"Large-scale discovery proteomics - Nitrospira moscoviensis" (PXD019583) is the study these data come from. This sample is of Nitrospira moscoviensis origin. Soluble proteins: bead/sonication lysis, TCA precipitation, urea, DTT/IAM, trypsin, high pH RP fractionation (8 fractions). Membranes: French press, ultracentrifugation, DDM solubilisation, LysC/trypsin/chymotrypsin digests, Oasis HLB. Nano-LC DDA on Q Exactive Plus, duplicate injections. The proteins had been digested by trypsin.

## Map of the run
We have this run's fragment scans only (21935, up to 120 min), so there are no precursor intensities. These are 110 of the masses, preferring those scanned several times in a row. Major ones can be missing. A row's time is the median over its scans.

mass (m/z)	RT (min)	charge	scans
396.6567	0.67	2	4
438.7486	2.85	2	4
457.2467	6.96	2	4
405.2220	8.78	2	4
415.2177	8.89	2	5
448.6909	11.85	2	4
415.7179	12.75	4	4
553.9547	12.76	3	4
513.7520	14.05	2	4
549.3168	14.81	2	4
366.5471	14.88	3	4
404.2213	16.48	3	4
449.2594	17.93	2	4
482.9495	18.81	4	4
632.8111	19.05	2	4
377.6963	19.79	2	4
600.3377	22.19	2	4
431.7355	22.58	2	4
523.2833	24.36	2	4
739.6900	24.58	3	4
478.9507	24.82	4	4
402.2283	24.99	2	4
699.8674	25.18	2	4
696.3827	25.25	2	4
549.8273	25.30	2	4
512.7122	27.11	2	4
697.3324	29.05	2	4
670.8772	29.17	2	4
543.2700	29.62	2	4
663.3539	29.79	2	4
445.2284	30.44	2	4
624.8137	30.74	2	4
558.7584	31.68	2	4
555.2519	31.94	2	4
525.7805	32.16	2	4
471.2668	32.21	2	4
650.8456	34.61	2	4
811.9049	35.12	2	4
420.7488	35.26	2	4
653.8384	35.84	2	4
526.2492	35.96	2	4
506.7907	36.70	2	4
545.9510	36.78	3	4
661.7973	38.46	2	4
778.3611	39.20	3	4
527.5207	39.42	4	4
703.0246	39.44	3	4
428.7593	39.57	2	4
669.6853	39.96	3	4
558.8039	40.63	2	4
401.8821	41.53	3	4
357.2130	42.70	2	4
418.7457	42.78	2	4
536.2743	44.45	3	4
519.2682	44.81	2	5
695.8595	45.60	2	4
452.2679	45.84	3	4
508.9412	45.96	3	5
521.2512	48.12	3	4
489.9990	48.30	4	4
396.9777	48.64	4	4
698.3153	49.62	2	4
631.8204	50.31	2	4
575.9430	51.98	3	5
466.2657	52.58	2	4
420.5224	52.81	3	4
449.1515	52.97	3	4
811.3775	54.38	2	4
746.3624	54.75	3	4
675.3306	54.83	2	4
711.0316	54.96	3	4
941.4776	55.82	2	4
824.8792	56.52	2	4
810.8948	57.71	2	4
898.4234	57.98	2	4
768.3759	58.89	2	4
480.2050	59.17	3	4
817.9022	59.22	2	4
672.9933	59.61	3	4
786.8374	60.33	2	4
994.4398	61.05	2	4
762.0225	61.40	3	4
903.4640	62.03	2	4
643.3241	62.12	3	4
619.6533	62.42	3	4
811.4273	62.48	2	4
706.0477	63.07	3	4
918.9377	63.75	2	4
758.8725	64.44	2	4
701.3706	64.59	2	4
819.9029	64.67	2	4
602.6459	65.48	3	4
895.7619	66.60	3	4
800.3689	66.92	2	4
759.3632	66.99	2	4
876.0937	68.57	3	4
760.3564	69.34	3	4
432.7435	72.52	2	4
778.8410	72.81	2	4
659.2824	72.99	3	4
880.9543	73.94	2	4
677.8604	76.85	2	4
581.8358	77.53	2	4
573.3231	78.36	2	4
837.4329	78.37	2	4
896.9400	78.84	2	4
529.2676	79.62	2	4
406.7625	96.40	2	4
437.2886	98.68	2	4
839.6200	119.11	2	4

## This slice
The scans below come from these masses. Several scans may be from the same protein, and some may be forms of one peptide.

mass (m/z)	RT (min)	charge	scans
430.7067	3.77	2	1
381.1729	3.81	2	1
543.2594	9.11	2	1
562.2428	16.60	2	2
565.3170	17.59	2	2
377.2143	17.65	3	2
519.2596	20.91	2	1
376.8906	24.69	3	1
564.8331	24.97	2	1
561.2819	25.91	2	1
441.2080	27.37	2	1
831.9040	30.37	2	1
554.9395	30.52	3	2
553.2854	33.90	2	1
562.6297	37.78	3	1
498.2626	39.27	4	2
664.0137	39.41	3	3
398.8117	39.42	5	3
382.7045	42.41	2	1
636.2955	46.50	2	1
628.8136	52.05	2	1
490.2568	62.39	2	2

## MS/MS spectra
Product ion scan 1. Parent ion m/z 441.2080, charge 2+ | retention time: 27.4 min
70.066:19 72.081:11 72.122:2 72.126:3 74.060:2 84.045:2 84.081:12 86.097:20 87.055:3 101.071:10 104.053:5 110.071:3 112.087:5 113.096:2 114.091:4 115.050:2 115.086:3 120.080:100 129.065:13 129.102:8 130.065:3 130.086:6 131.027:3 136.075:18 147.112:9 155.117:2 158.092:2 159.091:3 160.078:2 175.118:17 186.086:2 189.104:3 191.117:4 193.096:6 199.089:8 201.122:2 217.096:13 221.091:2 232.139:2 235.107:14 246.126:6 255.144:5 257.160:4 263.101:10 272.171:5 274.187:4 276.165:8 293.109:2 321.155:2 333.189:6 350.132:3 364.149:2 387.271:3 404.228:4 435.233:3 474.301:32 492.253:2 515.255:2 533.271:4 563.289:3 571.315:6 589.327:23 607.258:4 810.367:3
Assignments: 147.112 = y1 +K; 333.189 = y2 +W; 404.228 = y3 +A; 533.271 = y4 +E; 810.367 = y7 +GGY; 129.065 = b2 +AG; 186.086 = b3 +G; 129.102 = y1-H2O; 130.086 = y1-NH3; 515.255 = y4-H2O; 101.071 = a2; 158.092 = a3; 84.045 = imm(E-H2O); 84.081 = imm(K-NH3); 136.075 = imm(Y); 159.091 = imm(W)
Ranking:
#1 AGGYEAWK (high, 99%)
Protein: NADH-quinone oxidoreductase, subunit F (nuoF, A0A0K2GHL7)

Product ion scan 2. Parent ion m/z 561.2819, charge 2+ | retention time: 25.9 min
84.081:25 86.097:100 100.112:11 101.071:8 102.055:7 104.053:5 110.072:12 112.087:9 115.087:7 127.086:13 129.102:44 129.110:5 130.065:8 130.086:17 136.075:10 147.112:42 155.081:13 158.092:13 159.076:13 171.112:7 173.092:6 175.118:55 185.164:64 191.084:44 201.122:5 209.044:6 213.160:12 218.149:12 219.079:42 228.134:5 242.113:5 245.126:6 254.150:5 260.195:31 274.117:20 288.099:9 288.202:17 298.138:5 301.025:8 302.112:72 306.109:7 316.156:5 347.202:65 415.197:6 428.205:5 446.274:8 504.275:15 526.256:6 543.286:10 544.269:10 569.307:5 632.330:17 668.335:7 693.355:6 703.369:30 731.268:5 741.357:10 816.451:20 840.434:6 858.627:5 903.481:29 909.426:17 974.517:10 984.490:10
Assignments: 175.118 = y1 +R; 288.202 = y2 +I; 504.275 = y4 +SE; 632.330 = y5 +Q; 703.369 = y6 +A; 816.451 = y7 +L; 903.481 = y8 +S; 974.517 = y9 +A; 219.079 = b2 +M(ox)A; 306.109 = b3 +S; 158.092 = y1-NH3; 155.081 = b2-CH4SO; 242.113 = b3-CH4SO; 288.099 = b3-H2O; 191.084 = a2; 86.097 = imm(L/I); 101.071 = imm(Q); 102.055 = imm(E); 104.053 = imm(M); 112.087 = imm(R-NH3)
Ranking:
#1 M(ox)ASLAQSEIR (high, 99%)
Protein: Aminotransferase (NITMOv2_4823, A0A0K2GJS5)

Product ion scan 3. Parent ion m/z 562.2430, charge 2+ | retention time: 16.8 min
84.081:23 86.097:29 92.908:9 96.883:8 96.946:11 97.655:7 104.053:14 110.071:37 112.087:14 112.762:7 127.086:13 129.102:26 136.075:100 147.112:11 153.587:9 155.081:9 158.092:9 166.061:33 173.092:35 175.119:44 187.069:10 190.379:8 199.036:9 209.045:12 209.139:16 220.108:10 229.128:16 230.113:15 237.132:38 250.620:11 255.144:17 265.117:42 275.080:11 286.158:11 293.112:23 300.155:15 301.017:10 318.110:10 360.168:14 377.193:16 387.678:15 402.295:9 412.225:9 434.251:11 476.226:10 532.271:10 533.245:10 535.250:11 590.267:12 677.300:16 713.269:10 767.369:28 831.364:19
Assignments: 175.119 = y1 +R; 476.226 = y4 +PGM(ox); 533.245 = y5 +G; 590.267 = y6 +G; 677.300 = y7 +S; 387.678 = y8++ +P; 831.364 = y9 +G; 293.112 = b2 +YE; 158.092 = y1-NH3; 412.225 = y4-CH4SO; 767.369 = y9-CH4SO; 265.117 = a2; 104.053 = imm(M); 112.087 = imm(R-NH3); 136.075 = imm(Y)
Ranking:
#1 YEGPSGGPGM(ox)R (high, 98%)
Protein: Dihydroxy-acid dehydratase (ilvD, A0A0K2GGT9)

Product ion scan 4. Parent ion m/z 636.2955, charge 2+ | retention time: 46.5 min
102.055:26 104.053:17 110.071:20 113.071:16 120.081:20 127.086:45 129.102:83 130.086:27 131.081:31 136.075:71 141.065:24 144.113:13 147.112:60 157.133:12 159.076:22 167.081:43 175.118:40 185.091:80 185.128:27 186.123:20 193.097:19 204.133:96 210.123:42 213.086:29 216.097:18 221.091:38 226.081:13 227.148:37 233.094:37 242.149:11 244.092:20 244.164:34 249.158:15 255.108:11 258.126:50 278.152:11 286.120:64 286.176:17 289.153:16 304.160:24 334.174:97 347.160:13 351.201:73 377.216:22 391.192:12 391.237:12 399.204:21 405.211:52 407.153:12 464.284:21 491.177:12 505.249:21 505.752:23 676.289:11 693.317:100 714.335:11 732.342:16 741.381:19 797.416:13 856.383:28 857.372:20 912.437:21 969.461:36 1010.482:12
Assignments: 147.112 = y1 +K; 204.133 = y2 +G; 351.201 = y3 +F; 464.284 = y4 +L; 159.076 = b2 +GT; 129.102 = y1-H2O; 130.086 = y1-NH3; 186.123 = y2-H2O; 334.174 = y3-NH3; 141.065 = b2-H2O; 255.108 = b3-H2O; 131.081 = a2; 391.192 = internal NYL; 407.153 = internal ENY; 102.055 = imm(E); 120.081 = imm(F); 136.075 = imm(Y)
Ranking:
#1 GTNEENYLFGK (high, 99%)
Protein: Formate dehydrogenase, alpha subunit (fdsA, A0A0K2GHV6)

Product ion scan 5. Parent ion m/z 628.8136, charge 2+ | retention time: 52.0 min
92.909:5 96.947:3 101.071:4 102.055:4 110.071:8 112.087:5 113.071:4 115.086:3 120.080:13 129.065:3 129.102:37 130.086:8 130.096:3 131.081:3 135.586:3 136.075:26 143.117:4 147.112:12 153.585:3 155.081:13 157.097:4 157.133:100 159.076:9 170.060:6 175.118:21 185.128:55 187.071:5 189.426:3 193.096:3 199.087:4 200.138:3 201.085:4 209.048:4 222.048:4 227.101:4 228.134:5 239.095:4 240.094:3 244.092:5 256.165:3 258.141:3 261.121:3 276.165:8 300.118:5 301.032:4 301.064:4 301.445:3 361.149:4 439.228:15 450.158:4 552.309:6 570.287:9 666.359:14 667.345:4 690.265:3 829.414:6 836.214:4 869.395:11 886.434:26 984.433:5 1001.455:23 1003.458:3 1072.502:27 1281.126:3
Assignments: 175.118 = y1 +R; 276.165 = y2 +T; 439.228 = y3 +Y; 552.309 = y4 +L; 666.359 = y5 +N; 829.414 = y6 +Y; 886.434 = y7 +G; 1001.455 = y8 +D; 1072.502 = y9 +A; 185.128 = b2 +AL; 256.165 = b3 +A; 984.433 = y8-NH3; 157.133 = a2; 159.076 = internal AD-CO; 187.071 = internal AD; 200.138 = internal NL-CO; 228.134 = internal NL; 244.092 = internal ADG; 450.158 = internal DGYN; 112.087 = imm(R-NH3); 136.075 = imm(Y)
Ranking:
#1 ALADGYNLYTR (high, 99%)
Protein: Aminotransferase (NITMOv2_4823, A0A0K2GJS5)

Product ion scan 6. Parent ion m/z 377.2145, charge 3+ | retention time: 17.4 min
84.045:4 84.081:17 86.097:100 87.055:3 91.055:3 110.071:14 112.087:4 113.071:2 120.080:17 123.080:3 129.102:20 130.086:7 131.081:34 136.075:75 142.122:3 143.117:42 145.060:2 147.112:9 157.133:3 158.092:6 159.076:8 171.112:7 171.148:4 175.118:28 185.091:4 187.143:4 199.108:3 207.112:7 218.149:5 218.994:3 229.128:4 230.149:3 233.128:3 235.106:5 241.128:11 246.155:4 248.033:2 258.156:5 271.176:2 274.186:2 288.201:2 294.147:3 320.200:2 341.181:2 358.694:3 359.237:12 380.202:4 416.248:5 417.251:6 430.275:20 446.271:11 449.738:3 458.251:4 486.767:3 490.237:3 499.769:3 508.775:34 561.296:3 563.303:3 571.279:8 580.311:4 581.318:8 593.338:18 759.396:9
Assignments: 175.118 = y1 +R; 288.201 = y2 +I; 359.237 = y3 +A; 446.271 = y4 +S; 561.296 = y5 +D; 759.396 = y7 +PT; 380.202 = y7++; 458.251 = y8++ +R; 508.775 = y9++ +T; 158.092 = y1-NH3; 271.176 = y2-NH3; 449.738 = y8-NH3++; 499.769 = y9-H2O++; 187.143 = a2; 86.097 = imm(L/I); 112.087 = imm(R-NH3)
Ranking:
#1 ITRPTDSAIR (high, 99%)
Protein: Phosphate transport regulator (NITMOv2_0712, A0A0K2G864)

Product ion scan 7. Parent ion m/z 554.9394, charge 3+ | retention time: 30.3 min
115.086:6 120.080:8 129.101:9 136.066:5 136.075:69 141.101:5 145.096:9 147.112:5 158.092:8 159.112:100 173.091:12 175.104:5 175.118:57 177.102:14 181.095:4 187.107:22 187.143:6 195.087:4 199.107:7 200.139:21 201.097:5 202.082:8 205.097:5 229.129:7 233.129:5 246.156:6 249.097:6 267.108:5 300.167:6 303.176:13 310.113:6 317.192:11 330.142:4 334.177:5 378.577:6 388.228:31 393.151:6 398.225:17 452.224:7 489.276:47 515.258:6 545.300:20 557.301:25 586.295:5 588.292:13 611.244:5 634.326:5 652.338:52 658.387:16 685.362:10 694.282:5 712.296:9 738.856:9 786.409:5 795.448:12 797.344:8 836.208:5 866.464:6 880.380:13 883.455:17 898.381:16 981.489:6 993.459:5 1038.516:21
Assignments: 175.118 = y1 +R; 246.156 = y2 +A; 317.192 = y3 +A; 388.228 = y4 +A; 489.276 = y5 +T; 652.338 = y6 +Y; 866.464 = y8 +TI; 981.489 = y9 +D; 1038.516 = y10 +G; 588.292 = y11++ +H; 738.856 = y14++ +TAE; 187.107 = b2 +SV; 797.344 = b8; 898.381 = b9 +T; 158.092 = y1-NH3; 229.129 = y2-NH3; 300.167 = y3-NH3; 634.326 = y6-H2O; 880.380 = b9-H2O; 993.459 = b10-H2O; 159.112 = a2; 145.096 = internal TA-CO; 173.091 = internal TA; 195.087 = internal HG; 249.097 = internal EH-H2O; 267.108 = internal EH; 310.113 = internal HGD; 136.075 = imm(Y)
Ranking:
#1 SVTAEHGDTIYTAAAR (high, 99%)
Protein: Formate dehydrogenase, alpha subunit (fdsA, A0A0K2GHV6)
Probably mixed in: NSIHIGIAER, charge 2, m/z 555.30; its peaks: 202.082 = b2; 452.224 = b4; 545.300 = y5; 658.387 = y6; 795.448 = y7

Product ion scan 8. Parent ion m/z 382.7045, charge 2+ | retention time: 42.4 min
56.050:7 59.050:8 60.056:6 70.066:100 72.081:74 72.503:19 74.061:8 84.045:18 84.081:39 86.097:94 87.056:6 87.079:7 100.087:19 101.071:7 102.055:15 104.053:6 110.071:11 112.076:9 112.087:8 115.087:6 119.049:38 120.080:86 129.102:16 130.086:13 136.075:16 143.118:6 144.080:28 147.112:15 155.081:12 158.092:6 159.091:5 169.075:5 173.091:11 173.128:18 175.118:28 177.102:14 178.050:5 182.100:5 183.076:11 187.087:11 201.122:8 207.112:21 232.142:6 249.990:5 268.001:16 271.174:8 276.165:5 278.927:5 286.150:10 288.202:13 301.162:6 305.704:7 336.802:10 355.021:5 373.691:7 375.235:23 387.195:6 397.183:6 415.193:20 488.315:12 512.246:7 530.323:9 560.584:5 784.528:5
Assignments: none
Ranking: no peptide assigned

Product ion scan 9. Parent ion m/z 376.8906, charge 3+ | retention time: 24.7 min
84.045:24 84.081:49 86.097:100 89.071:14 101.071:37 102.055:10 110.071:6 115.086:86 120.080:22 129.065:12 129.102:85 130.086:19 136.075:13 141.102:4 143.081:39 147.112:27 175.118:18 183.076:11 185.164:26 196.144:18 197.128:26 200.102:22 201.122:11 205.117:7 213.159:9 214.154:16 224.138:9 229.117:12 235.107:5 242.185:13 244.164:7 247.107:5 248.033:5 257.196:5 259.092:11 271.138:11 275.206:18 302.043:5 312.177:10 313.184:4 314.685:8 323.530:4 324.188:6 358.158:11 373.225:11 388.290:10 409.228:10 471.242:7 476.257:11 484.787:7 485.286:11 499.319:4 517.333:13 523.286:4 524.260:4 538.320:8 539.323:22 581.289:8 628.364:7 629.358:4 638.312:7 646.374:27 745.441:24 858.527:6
Assignments: 147.112 = y1 +K; 275.206 = y2 +K; 388.290 = y3 +L; 517.333 = y4 +E; 646.374 = y5 +E; 745.441 = y6 +V; 373.225 = y6++; 858.527 = y7 +I; 143.081 = b2 +AA; 271.138 = b3 +Q; 129.102 = y1-H2O; 130.086 = y1-NH3; 257.196 = y2-H2O; 499.319 = y4-H2O; 628.364 = y5-H2O; 314.685 = y5-H2O++; 484.787 = y8-H2O++; 485.286 = y8-NH3++; 115.086 = a2; 185.164 = internal IV-CO; 200.102 = internal AQ; 201.122 = internal VE-CO; 213.159 = internal IV; 229.117 = internal VE; 242.185 = internal LK; 259.092 = internal EE; 313.184 = internal AQI; 358.158 = internal VEE; 471.242 = internal IVEE; 84.045 = imm(E-H2O); 84.081 = imm(K-NH3); 86.097 = imm(L/I); 101.071 = imm(Q); 102.055 = imm(E)
Ranking:
#1 AAQIVEELKK (high, 99%)
Protein: NADH-quinone oxidoreductase, subunit F (nuoF, A0A0K2GHL7)

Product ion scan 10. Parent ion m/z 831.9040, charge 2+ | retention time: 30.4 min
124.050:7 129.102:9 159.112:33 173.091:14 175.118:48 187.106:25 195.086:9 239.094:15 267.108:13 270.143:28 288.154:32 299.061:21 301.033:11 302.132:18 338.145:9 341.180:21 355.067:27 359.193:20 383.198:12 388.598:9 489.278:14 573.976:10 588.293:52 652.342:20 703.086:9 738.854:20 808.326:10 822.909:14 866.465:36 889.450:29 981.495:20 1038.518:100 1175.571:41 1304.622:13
Same neutral mass as scan 7, at another charge and at about the same time. The peaks in common include that scan's y1, y5, y6, y8, y9, y10, y11++ and y14++.
Assignments: 175.118 = y1 +R; 489.278 = y5; 652.342 = y6 +Y; 866.465 = y8 +TI; 981.495 = y9 +D; 1038.518 = y10 +G; 1175.571 = y11 +H; 588.293 = y11++; 1304.622 = y12 +E; 738.854 = y14++ +TA; 187.106 = b2 +SV; 288.154 = b3 +T; 359.193 = b4 +A; 270.143 = b3-H2O; 341.180 = b4-H2O; 159.112 = a2; 822.909 = precursor-H2O++; 173.091 = internal TA; 195.086 = internal HG; 267.108 = internal EH; 302.132 = internal TAE; 338.145 = internal AEH
Ranking:
#1 SVTAEHGDTIYTAAAR (high, 99%)
Protein: Formate dehydrogenase, alpha subunit (fdsA, A0A0K2GHV6)

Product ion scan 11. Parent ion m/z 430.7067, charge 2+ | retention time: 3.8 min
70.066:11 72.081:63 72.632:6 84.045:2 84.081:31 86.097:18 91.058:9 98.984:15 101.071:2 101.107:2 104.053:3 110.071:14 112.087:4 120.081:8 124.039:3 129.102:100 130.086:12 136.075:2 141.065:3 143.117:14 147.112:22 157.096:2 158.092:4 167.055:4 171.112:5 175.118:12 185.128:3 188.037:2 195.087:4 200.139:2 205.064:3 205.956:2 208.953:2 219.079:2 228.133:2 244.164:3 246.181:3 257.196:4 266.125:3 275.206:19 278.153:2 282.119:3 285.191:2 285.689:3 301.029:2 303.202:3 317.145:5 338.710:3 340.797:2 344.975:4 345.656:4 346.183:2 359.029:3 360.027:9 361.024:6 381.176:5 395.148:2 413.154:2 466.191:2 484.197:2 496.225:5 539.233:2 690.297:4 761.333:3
Assignments: 147.112 = y1 +K; 278.153 = y2 +M; 496.225 = y4 +SM; 317.145 = y5++ +H; 690.297 = y6 +G; 345.656 = y6++; 761.333 = y7 +A; 381.176 = y7++; 171.112 = b2 +VA; 228.133 = b3 +G; 129.102 = y1-H2O; 130.086 = y1-NH3; 143.117 = a2; 200.139 = a3; 266.125 = internal AGH; 282.119 = internal GHS; 72.081 = imm(V); 84.081 = imm(K-NH3); 101.107 = imm(K); 104.053 = imm(M); 110.071 = imm(H)
Ranking:
#1 VAGHSMMK (high, 99%)
Protein: Dihydroxy-acid dehydratase (ilvD, A0A0K2GGT9)

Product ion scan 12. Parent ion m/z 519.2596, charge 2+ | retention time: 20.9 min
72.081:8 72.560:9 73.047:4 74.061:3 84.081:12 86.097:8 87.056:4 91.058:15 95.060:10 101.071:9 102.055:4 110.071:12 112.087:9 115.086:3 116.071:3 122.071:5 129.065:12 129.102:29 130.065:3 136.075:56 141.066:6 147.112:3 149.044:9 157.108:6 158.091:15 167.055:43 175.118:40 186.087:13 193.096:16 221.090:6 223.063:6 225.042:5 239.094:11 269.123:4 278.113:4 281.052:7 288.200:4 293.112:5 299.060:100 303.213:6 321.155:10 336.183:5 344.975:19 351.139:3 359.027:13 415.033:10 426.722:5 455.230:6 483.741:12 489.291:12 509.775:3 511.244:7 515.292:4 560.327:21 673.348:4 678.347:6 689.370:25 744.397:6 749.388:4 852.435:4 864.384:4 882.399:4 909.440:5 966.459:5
Relative to scan 1, the neutral mass is about 156.10 Da heavier. Shared peaks include that scan's b2 and b3. Moved by the same mass: that scan's y1 to 303.213 (y2 here), y2 to 489.291 (y3 here), y3 to 560.327 (y4 here), y4 to 689.370 (y5 here).
Assignments: 175.118 = y1 +R; 303.213 = y2 +K; 489.291 = y3 +W; 560.327 = y4 +A; 689.370 = y5 +E; 852.435 = y6 +Y; 426.722 = y6++; 455.230 = y7++ +G; 483.741 = y8++ +G; 129.065 = b2 +AG; 186.087 = b3 +G; 157.108 = y1-H2O; 336.183 = y5-H2O++; 101.071 = a2; 158.091 = a3; 278.113 = internal GGY; 84.081 = imm(K-NH3); 102.055 = imm(E); 112.087 = imm(R-NH3); 136.075 = imm(Y)
Ranking:
#1 AGGYEAWKR (high, 99%)
Protein: NADH-quinone oxidoreductase, subunit F (nuoF, A0A0K2GHL7)

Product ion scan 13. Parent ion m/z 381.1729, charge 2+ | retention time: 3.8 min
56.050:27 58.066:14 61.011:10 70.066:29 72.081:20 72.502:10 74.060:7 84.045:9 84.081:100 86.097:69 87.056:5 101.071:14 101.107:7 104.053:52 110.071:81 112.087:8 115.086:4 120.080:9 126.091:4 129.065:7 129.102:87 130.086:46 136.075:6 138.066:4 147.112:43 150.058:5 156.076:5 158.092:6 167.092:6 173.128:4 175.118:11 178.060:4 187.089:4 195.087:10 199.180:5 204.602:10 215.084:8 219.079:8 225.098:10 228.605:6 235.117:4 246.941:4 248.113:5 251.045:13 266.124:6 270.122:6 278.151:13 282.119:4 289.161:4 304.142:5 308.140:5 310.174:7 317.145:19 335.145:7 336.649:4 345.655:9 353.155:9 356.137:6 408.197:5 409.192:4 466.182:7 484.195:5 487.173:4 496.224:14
Against scan 11, this peptide measures about 99.07 Da lighter. Shared peaks include scan 11's y1, y2, y4, y5++ and y6++. Moved by the same mass: scan 11's b3 to 129.065 (b2 here).
Assignments: 147.112 = y1 +K; 278.151 = y2 +M; 409.192 = y3 +M; 496.224 = y4 +S; 317.145 = y5++ +H; 345.655 = y6++ +G; 129.065 = b2 +AG; 266.124 = b3 +H; 353.155 = b4 +S; 484.195 = b5 +M; 129.102 = y1-H2O; 130.086 = y1-NH3; 308.140 = y5-H2O++; 336.649 = y6-H2O++; 248.113 = b3-H2O; 335.145 = b4-H2O; 466.182 = b5-H2O; 101.071 = a2; 282.119 = internal GHS; 356.137 = internal HSM; 84.081 = imm(K-NH3); 101.107 = imm(K); 104.053 = imm(M); 110.071 = imm(H)
Ranking:
#1 AGHSMMK (high, 99%)
Protein: Dihydroxy-acid dehydratase (ilvD, A0A0K2GGT9)

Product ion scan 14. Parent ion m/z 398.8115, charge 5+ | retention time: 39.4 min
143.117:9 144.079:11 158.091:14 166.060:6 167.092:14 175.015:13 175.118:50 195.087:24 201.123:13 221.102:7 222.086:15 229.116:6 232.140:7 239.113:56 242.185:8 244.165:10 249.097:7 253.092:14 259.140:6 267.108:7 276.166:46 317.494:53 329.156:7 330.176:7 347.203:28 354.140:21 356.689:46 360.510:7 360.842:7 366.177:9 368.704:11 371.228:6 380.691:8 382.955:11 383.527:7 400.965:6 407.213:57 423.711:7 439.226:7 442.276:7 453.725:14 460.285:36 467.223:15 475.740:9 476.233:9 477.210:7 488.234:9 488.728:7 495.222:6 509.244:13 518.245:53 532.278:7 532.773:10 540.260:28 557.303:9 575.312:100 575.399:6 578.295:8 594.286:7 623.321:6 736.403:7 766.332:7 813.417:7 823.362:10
Assignments: 175.118 = y1 +R; 276.166 = y2 +T; 347.203 = y3 +A; 460.285 = y4 +I; 575.312 = y5 +D; 356.689 = y6++ +H; 813.417 = y7 +T; 407.213 = y7++; 578.295 = y11++; 242.185 = b2 +IK; 371.228 = b3 +E; 736.403 = b6 +VEH; 368.704 = b6++; 532.773 = b10++; 158.091 = y1-NH3; 259.140 = y2-NH3; 330.176 = y3-NH3; 442.276 = y4-H2O; 557.303 = y5-H2O; 201.123 = internal EV-CO; 221.102 = internal TH-H2O; 229.116 = internal EV; 239.113 = internal TH; 249.097 = internal EH-H2O; 253.092 = internal HD; 267.108 = internal EH; 354.140 = internal THD; 366.177 = internal VEH; 467.223 = internal ITHD
Ranking:
#1 IKEVEHVGDGITHDIATR (high, 99%)
Protein: Phosphate transport regulator (NITMOv2_0712, A0A0K2G864)

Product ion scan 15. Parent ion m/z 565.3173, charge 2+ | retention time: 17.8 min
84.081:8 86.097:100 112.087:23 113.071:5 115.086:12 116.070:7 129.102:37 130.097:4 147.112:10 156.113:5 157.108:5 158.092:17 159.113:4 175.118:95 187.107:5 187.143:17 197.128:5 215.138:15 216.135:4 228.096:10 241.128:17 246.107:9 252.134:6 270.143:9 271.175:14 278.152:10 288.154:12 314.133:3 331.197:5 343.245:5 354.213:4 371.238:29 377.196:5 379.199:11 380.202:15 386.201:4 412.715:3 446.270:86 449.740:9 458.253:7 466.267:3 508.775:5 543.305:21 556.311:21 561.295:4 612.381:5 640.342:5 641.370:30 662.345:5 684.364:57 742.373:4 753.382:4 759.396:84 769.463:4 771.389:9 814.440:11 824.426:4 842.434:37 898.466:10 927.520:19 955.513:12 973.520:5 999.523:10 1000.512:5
Same neutral mass as scan 6, at another charge and at about the same time. Shared peaks include that scan's y1, y4, y5, y7, y7++, y8++ and y9++.
Assignments: 175.118 = y1 +R; 446.270 = y4 +SAI; 561.295 = y5 +D; 662.345 = y6 +T; 759.396 = y7 +P; 380.202 = y7++; 458.253 = y8++ +R; 508.775 = y9++ +T; 215.138 = b2 +IT; 371.238 = b3 +R; 684.364 = b6 +PTD; 771.389 = b7 +S; 386.201 = b7++; 842.434 = b8 +A; 955.513 = b9 +I; 157.108 = y1-H2O; 158.092 = y1-NH3; 271.175 = y2-NH3; 742.373 = y7-NH3; 898.466 = y8-NH3; 449.740 = y8-NH3++; 999.523 = y9-NH3; 197.128 = b2-H2O; 354.213 = b3-NH3; 753.382 = b7-H2O; 377.196 = b7-H2O++; 824.426 = b8-H2O; 412.715 = b8-H2O++; 187.143 = a2; 343.245 = a3; 814.440 = a8; 927.520 = a9; 556.311 = precursor-H2O++; 314.133 = internal PTD; 86.097 = imm(L/I); 112.087 = imm(R-NH3)
Ranking:
#1 ITRPTDSAIR (high, 99%)
Protein: Phosphate transport regulator (NITMOv2_0712, A0A0K2G864)

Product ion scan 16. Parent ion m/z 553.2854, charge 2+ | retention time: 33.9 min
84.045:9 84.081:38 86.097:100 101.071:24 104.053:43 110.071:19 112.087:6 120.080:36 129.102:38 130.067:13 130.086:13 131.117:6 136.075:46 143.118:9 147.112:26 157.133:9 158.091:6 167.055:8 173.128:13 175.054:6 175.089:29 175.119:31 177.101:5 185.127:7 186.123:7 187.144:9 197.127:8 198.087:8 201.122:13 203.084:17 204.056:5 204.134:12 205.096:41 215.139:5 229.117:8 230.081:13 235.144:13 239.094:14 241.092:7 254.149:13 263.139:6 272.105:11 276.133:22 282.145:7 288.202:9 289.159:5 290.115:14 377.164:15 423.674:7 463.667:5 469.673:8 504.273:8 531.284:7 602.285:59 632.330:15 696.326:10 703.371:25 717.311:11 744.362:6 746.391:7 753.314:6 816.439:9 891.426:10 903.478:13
Against scan 2, the neutral mass is about 15.99 Da lighter. Shared peaks include that scan's y1, y2, y4, y5, y6, y7 and y8. Shifted by that mass: that scan's b2 to 203.084, b3 to 290.115.
Assignments: 175.119 = y1 +R; 288.202 = y2 +I; 504.273 = y4 +SE; 632.330 = y5 +Q; 703.371 = y6 +A; 816.439 = y7 +L; 903.478 = y8 +S; 203.084 = b2 +MA; 290.115 = b3 +S; 602.285 = b6 +LAQ; 158.091 = y1-NH3; 272.105 = b3-H2O; 175.089 = a2; 84.045 = imm(E-H2O); 86.097 = imm(L/I); 101.071 = imm(Q); 104.053 = imm(M); 112.087 = imm(R-NH3)
Ranking:
#1 MASLAQSEIR (high, 99%)
Protein: Aminotransferase (NITMOv2_4823, A0A0K2GJS5)

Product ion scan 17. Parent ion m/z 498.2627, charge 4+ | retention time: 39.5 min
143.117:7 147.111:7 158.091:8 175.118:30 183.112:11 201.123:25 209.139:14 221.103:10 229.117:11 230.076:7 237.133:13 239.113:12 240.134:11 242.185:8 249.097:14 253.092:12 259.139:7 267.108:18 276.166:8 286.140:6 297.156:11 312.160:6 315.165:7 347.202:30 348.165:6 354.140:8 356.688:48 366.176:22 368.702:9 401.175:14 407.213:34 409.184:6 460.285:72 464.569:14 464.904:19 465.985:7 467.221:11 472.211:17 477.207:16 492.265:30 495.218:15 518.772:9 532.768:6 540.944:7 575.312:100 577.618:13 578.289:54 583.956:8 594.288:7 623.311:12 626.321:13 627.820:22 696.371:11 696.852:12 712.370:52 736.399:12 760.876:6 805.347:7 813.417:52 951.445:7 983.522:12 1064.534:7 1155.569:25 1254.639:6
Same neutral mass as scan 14, at another charge and at about the same time. Recurring here: that scan's y2, y3, y4, y5, y6++, y7, y7++ and y11++.
Assignments: 175.118 = y1 +R; 276.166 = y2 +T; 347.202 = y3 +A; 460.285 = y4 +I; 575.312 = y5 +D; 712.370 = y6 +H; 356.688 = y6++; 813.417 = y7 +T; 407.213 = y7++; 983.522 = y9 +GI; 492.265 = y9++; 1155.569 = y11 +GD; 578.289 = y11++; 1254.639 = y12 +V; 627.820 = y12++; 464.569 = y13+++ +H; 760.876 = y14++ +E; 626.321 = y17+++ +KEV; 242.185 = b2 +IK; 736.399 = b6; 368.702 = b6++; 1064.534 = b10; 532.768 = b10++; 158.091 = y1-NH3; 259.139 = y2-NH3; 201.123 = internal EV-CO; 209.139 = internal HV-CO; 221.103 = internal TH-H2O; 229.117 = internal EV; 230.076 = internal GDG; 237.133 = internal HV; 239.113 = internal TH; 249.097 = internal EH-H2O; 253.092 = internal HD; 267.108 = internal EH; 286.140 = internal DGI; 348.165 = internal VEH-H2O; 354.140 = internal THD; 366.176 = internal VEH; 409.184 = internal HVGD; 467.221 = internal ITHD; 495.218 = internal EVEH; 464.904 = y13+++ isotope
Ranking:
#1 IKEVEHVGDGITHDIATR (high, 99%)
Protein: Phosphate transport regulator (NITMOv2_0712, A0A0K2G864)

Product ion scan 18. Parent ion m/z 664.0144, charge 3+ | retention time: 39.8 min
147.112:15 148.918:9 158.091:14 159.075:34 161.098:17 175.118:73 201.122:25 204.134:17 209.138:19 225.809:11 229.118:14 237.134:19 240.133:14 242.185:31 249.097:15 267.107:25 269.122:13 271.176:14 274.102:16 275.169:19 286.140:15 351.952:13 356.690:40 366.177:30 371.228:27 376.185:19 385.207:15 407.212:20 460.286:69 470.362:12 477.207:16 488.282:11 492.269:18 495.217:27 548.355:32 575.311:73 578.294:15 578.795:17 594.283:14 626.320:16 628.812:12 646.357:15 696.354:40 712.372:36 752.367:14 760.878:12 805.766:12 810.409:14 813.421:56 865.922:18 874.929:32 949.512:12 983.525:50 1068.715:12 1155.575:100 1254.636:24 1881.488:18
The same neutral mass as scan 14, in a different charge state and at about the same time. Recurring here: that scan's b3, y1, y4, y5, y6++, y7, y7++ and y11++.
Assignments: 175.118 = y1 +R; 460.286 = y4 +IAT; 575.311 = y5 +D; 712.372 = y6 +H; 356.690 = y6++; 813.421 = y7 +T; 407.212 = y7++; 983.525 = y9 +GI; 492.269 = y9++; 1155.575 = y11 +GD; 578.294 = y11++; 1254.636 = y12 +V; 696.354 = y13++ +H; 760.878 = y14++ +E; 810.409 = y15++ +V; 874.929 = y16++ +E; 626.320 = y17+++ +K; 242.185 = b2 +IK; 371.228 = b3 +E; 158.091 = y1-NH3; 752.367 = y14-NH3++; 865.922 = y16-H2O++; 201.122 = internal EV-CO; 209.138 = internal HV-CO; 229.118 = internal EV; 237.134 = internal HV; 249.097 = internal EH-H2O; 267.107 = internal EH; 286.140 = internal DGI; 366.177 = internal VEH; 495.217 = internal EVEH; 578.795 = y11++ isotope
Ranking:
#1 IKEVEHVGDGITHDIATR (high, 99%)
Protein: Phosphate transport regulator (NITMOv2_0712, A0A0K2G864)

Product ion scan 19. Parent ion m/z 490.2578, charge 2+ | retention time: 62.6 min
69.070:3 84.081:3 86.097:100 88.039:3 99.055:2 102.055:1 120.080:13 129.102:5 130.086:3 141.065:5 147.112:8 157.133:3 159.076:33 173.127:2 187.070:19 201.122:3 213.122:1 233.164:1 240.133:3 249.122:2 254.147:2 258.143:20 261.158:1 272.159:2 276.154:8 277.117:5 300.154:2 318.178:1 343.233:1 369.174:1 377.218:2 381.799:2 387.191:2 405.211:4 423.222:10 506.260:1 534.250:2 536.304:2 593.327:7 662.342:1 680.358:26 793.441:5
Assignments: 147.112 = y1 +K; 276.154 = y2 +E; 423.222 = y3 +F; 536.304 = y4 +L; 593.327 = y5 +G; 680.358 = y6 +S; 793.441 = y7 +I; 187.070 = b2 +DA; 300.154 = b3 +I; 129.102 = y1-H2O; 130.086 = y1-NH3; 258.143 = y2-H2O; 405.211 = y3-H2O; 662.342 = y6-H2O; 369.174 = b4-H2O; 88.039 = a1; 159.076 = a2; 272.159 = a3; 173.127 = internal IS-CO; 201.122 = internal IS; 233.164 = internal LF-CO; 249.122 = internal FE-CO; 261.158 = internal LF; 277.117 = internal FE; 318.178 = internal GLF; 84.081 = imm(K-NH3); 86.097 = imm(L/I); 102.055 = imm(E); 120.080 = imm(F)
Ranking:
#1 DAISGLFEK (high, 99%)
Protein: Phosphate transport regulator (NITMOv2_0712, A0A0K2G864)

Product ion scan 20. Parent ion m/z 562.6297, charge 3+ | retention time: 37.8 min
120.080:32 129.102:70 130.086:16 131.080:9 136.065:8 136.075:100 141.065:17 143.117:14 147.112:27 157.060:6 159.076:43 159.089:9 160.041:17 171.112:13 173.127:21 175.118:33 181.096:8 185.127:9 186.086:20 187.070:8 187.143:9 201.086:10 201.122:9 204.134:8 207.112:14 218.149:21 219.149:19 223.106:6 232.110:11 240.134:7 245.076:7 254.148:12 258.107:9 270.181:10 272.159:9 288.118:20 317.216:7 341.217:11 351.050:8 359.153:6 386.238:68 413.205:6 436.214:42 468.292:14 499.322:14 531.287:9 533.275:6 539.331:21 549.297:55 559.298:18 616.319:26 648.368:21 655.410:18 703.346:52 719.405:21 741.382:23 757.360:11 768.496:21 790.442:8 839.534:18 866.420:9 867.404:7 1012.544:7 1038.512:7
Assignments: 175.118 = y1 +R; 436.214 = y4 +SSS; 549.297 = y5 +I; 648.368 = y6 +V; 719.405 = y7 +A; 790.442 = y8 +A; 413.205 = b8++; 1038.512 = b11 +AAA; 531.287 = y5-H2O
Ranking:
#1 IKDQAGPDAAAVISSSR (fairly high, 90%)
Protein: Formate dehydrogenase, alpha subunit (fdsA, A0A0K2GHV6)

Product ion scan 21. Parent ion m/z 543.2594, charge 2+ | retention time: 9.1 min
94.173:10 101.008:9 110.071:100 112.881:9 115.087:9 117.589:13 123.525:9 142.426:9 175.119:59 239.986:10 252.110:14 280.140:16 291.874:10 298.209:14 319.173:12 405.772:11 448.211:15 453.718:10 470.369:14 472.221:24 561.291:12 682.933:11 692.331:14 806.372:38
Assignments: 175.119 = y1 +R; 319.173 = y3 +GS; 448.211 = y4 +E; 561.291 = y5 +I; 692.331 = y6 +M; 806.372 = y7 +N; 472.221 = y8++ +H; 280.140 = b3 +AAH; 115.087 = a2; 252.110 = internal HN; 110.071 = imm(H)
Ranking:
#1 AAHNMIEGSR (high, 99%)
Protein: Phosphate transport regulator (NITMOv2_0712, A0A0K2G864)

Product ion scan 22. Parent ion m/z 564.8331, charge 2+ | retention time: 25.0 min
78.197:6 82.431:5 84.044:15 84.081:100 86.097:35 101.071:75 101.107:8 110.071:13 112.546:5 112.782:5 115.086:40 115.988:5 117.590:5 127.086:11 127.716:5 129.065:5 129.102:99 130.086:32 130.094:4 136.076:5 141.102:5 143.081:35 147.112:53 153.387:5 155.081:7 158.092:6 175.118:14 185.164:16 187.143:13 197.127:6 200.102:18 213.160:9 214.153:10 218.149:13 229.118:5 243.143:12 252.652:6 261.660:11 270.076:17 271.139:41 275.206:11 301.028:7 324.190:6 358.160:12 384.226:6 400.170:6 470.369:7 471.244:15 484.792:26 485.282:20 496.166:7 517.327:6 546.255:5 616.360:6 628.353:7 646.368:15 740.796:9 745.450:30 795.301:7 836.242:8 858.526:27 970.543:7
Same neutral mass as scan 9, at another charge and at about the same time. Recurring here: that scan's b2, b3, y1, y2, y4, y5, y6 and y7.
Assignments: 147.112 = y1 +K; 275.206 = y2 +K; 517.327 = y4 +EL; 646.368 = y5 +E; 745.450 = y6 +V; 858.526 = y7 +I; 143.081 = b2 +AA; 271.139 = b3 +Q; 384.226 = b4 +I; 129.102 = y1-H2O; 130.086 = y1-NH3; 484.792 = y8-H2O++; 485.282 = y8-NH3++; 115.086 = a2; 243.143 = a3; 358.160 = internal VEE; 471.244 = internal IVEE; 84.044 = imm(E-H2O); 84.081 = imm(K-NH3); 86.097 = imm(L/I); 101.071 = imm(Q); 101.107 = imm(K)
Ranking:
#1 AAQIVEELKK (high, 99%)
Protein: NADH-quinone oxidoreductase, subunit F (nuoF, A0A0K2GHL7)

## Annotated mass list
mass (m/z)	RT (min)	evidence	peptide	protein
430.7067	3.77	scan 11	VAGHSMMK	ilvD
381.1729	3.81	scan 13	AGHSMMK	ilvD
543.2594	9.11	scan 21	AAHNMIEGSR	Phosphate transport regulator (A0A0K2G864)
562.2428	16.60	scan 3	YEGPSGGPGM(ox)R	ilvD
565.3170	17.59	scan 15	ITRPTDSAIR	Phosphate transport regulator (A0A0K2G864)
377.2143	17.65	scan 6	ITRPTDSAIR	Phosphate transport regulator (A0A0K2G864)
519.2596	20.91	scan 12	AGGYEAWKR	nuoF
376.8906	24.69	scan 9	AAQIVEELKK	nuoF
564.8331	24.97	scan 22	AAQIVEELKK	nuoF
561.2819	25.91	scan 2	M(ox)ASLAQSEIR	Aminotransferase (A0A0K2GJS5)
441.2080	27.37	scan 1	AGGYEAWK	nuoF
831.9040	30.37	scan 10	SVTAEHGDTIYTAAAR	fdsA
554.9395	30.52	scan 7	SVTAEHGDTIYTAAAR	fdsA
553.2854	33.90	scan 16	MASLAQSEIR	Aminotransferase (A0A0K2GJS5)
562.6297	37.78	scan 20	IKDQAGPDAAAVISSSR	fdsA
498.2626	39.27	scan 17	IKEVEHVGDGITHDIATR	Phosphate transport regulator (A0A0K2G864)
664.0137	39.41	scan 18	IKEVEHVGDGITHDIATR	Phosphate transport regulator (A0A0K2G864)
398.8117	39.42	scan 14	IKEVEHVGDGITHDIATR	Phosphate transport regulator (A0A0K2G864)
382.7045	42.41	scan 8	unknown	-
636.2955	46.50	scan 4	GTNEENYLFGK	fdsA
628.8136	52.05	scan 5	ALADGYNLYTR	Aminotransferase (A0A0K2GJS5)
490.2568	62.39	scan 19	DAISGLFEK	Phosphate transport regulator (A0A0K2G864)

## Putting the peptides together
- Scans 1, 9, 12 and 22: 3 peptides of NADH-quinone oxidoreductase, subunit F (nuoF, A0A0K2GHL7). These scans cover residues 26-34 and 41-50 of its 430 residues.
- Scans 2, 5 and 16: 2 peptides of Aminotransferase (NITMOv2_4823, A0A0K2GJS5). These scans cover residues 9-18 and 52-62 of its 386 residues.
- Scans 3, 11 and 13: 3 peptides of Dihydroxy-acid dehydratase (ilvD, A0A0K2GGT9). These scans cover residues 396-403 and 436-446 of its 557 residues.
- Scans 4, 7, 10 and 20: 3 peptides of Formate dehydrogenase, alpha subunit (fdsA, A0A0K2GHV6). These scans cover residues 9-24 and 306-333 of its 916 residues.
- Scans 6, 14, 15, 17, 18, 19 and 21: 4 peptides of Phosphate transport regulator (NITMOv2_0712, A0A0K2G864). These scans cover residues 18-27, 46-63, 103-112 and 158-166 of its 205 residues.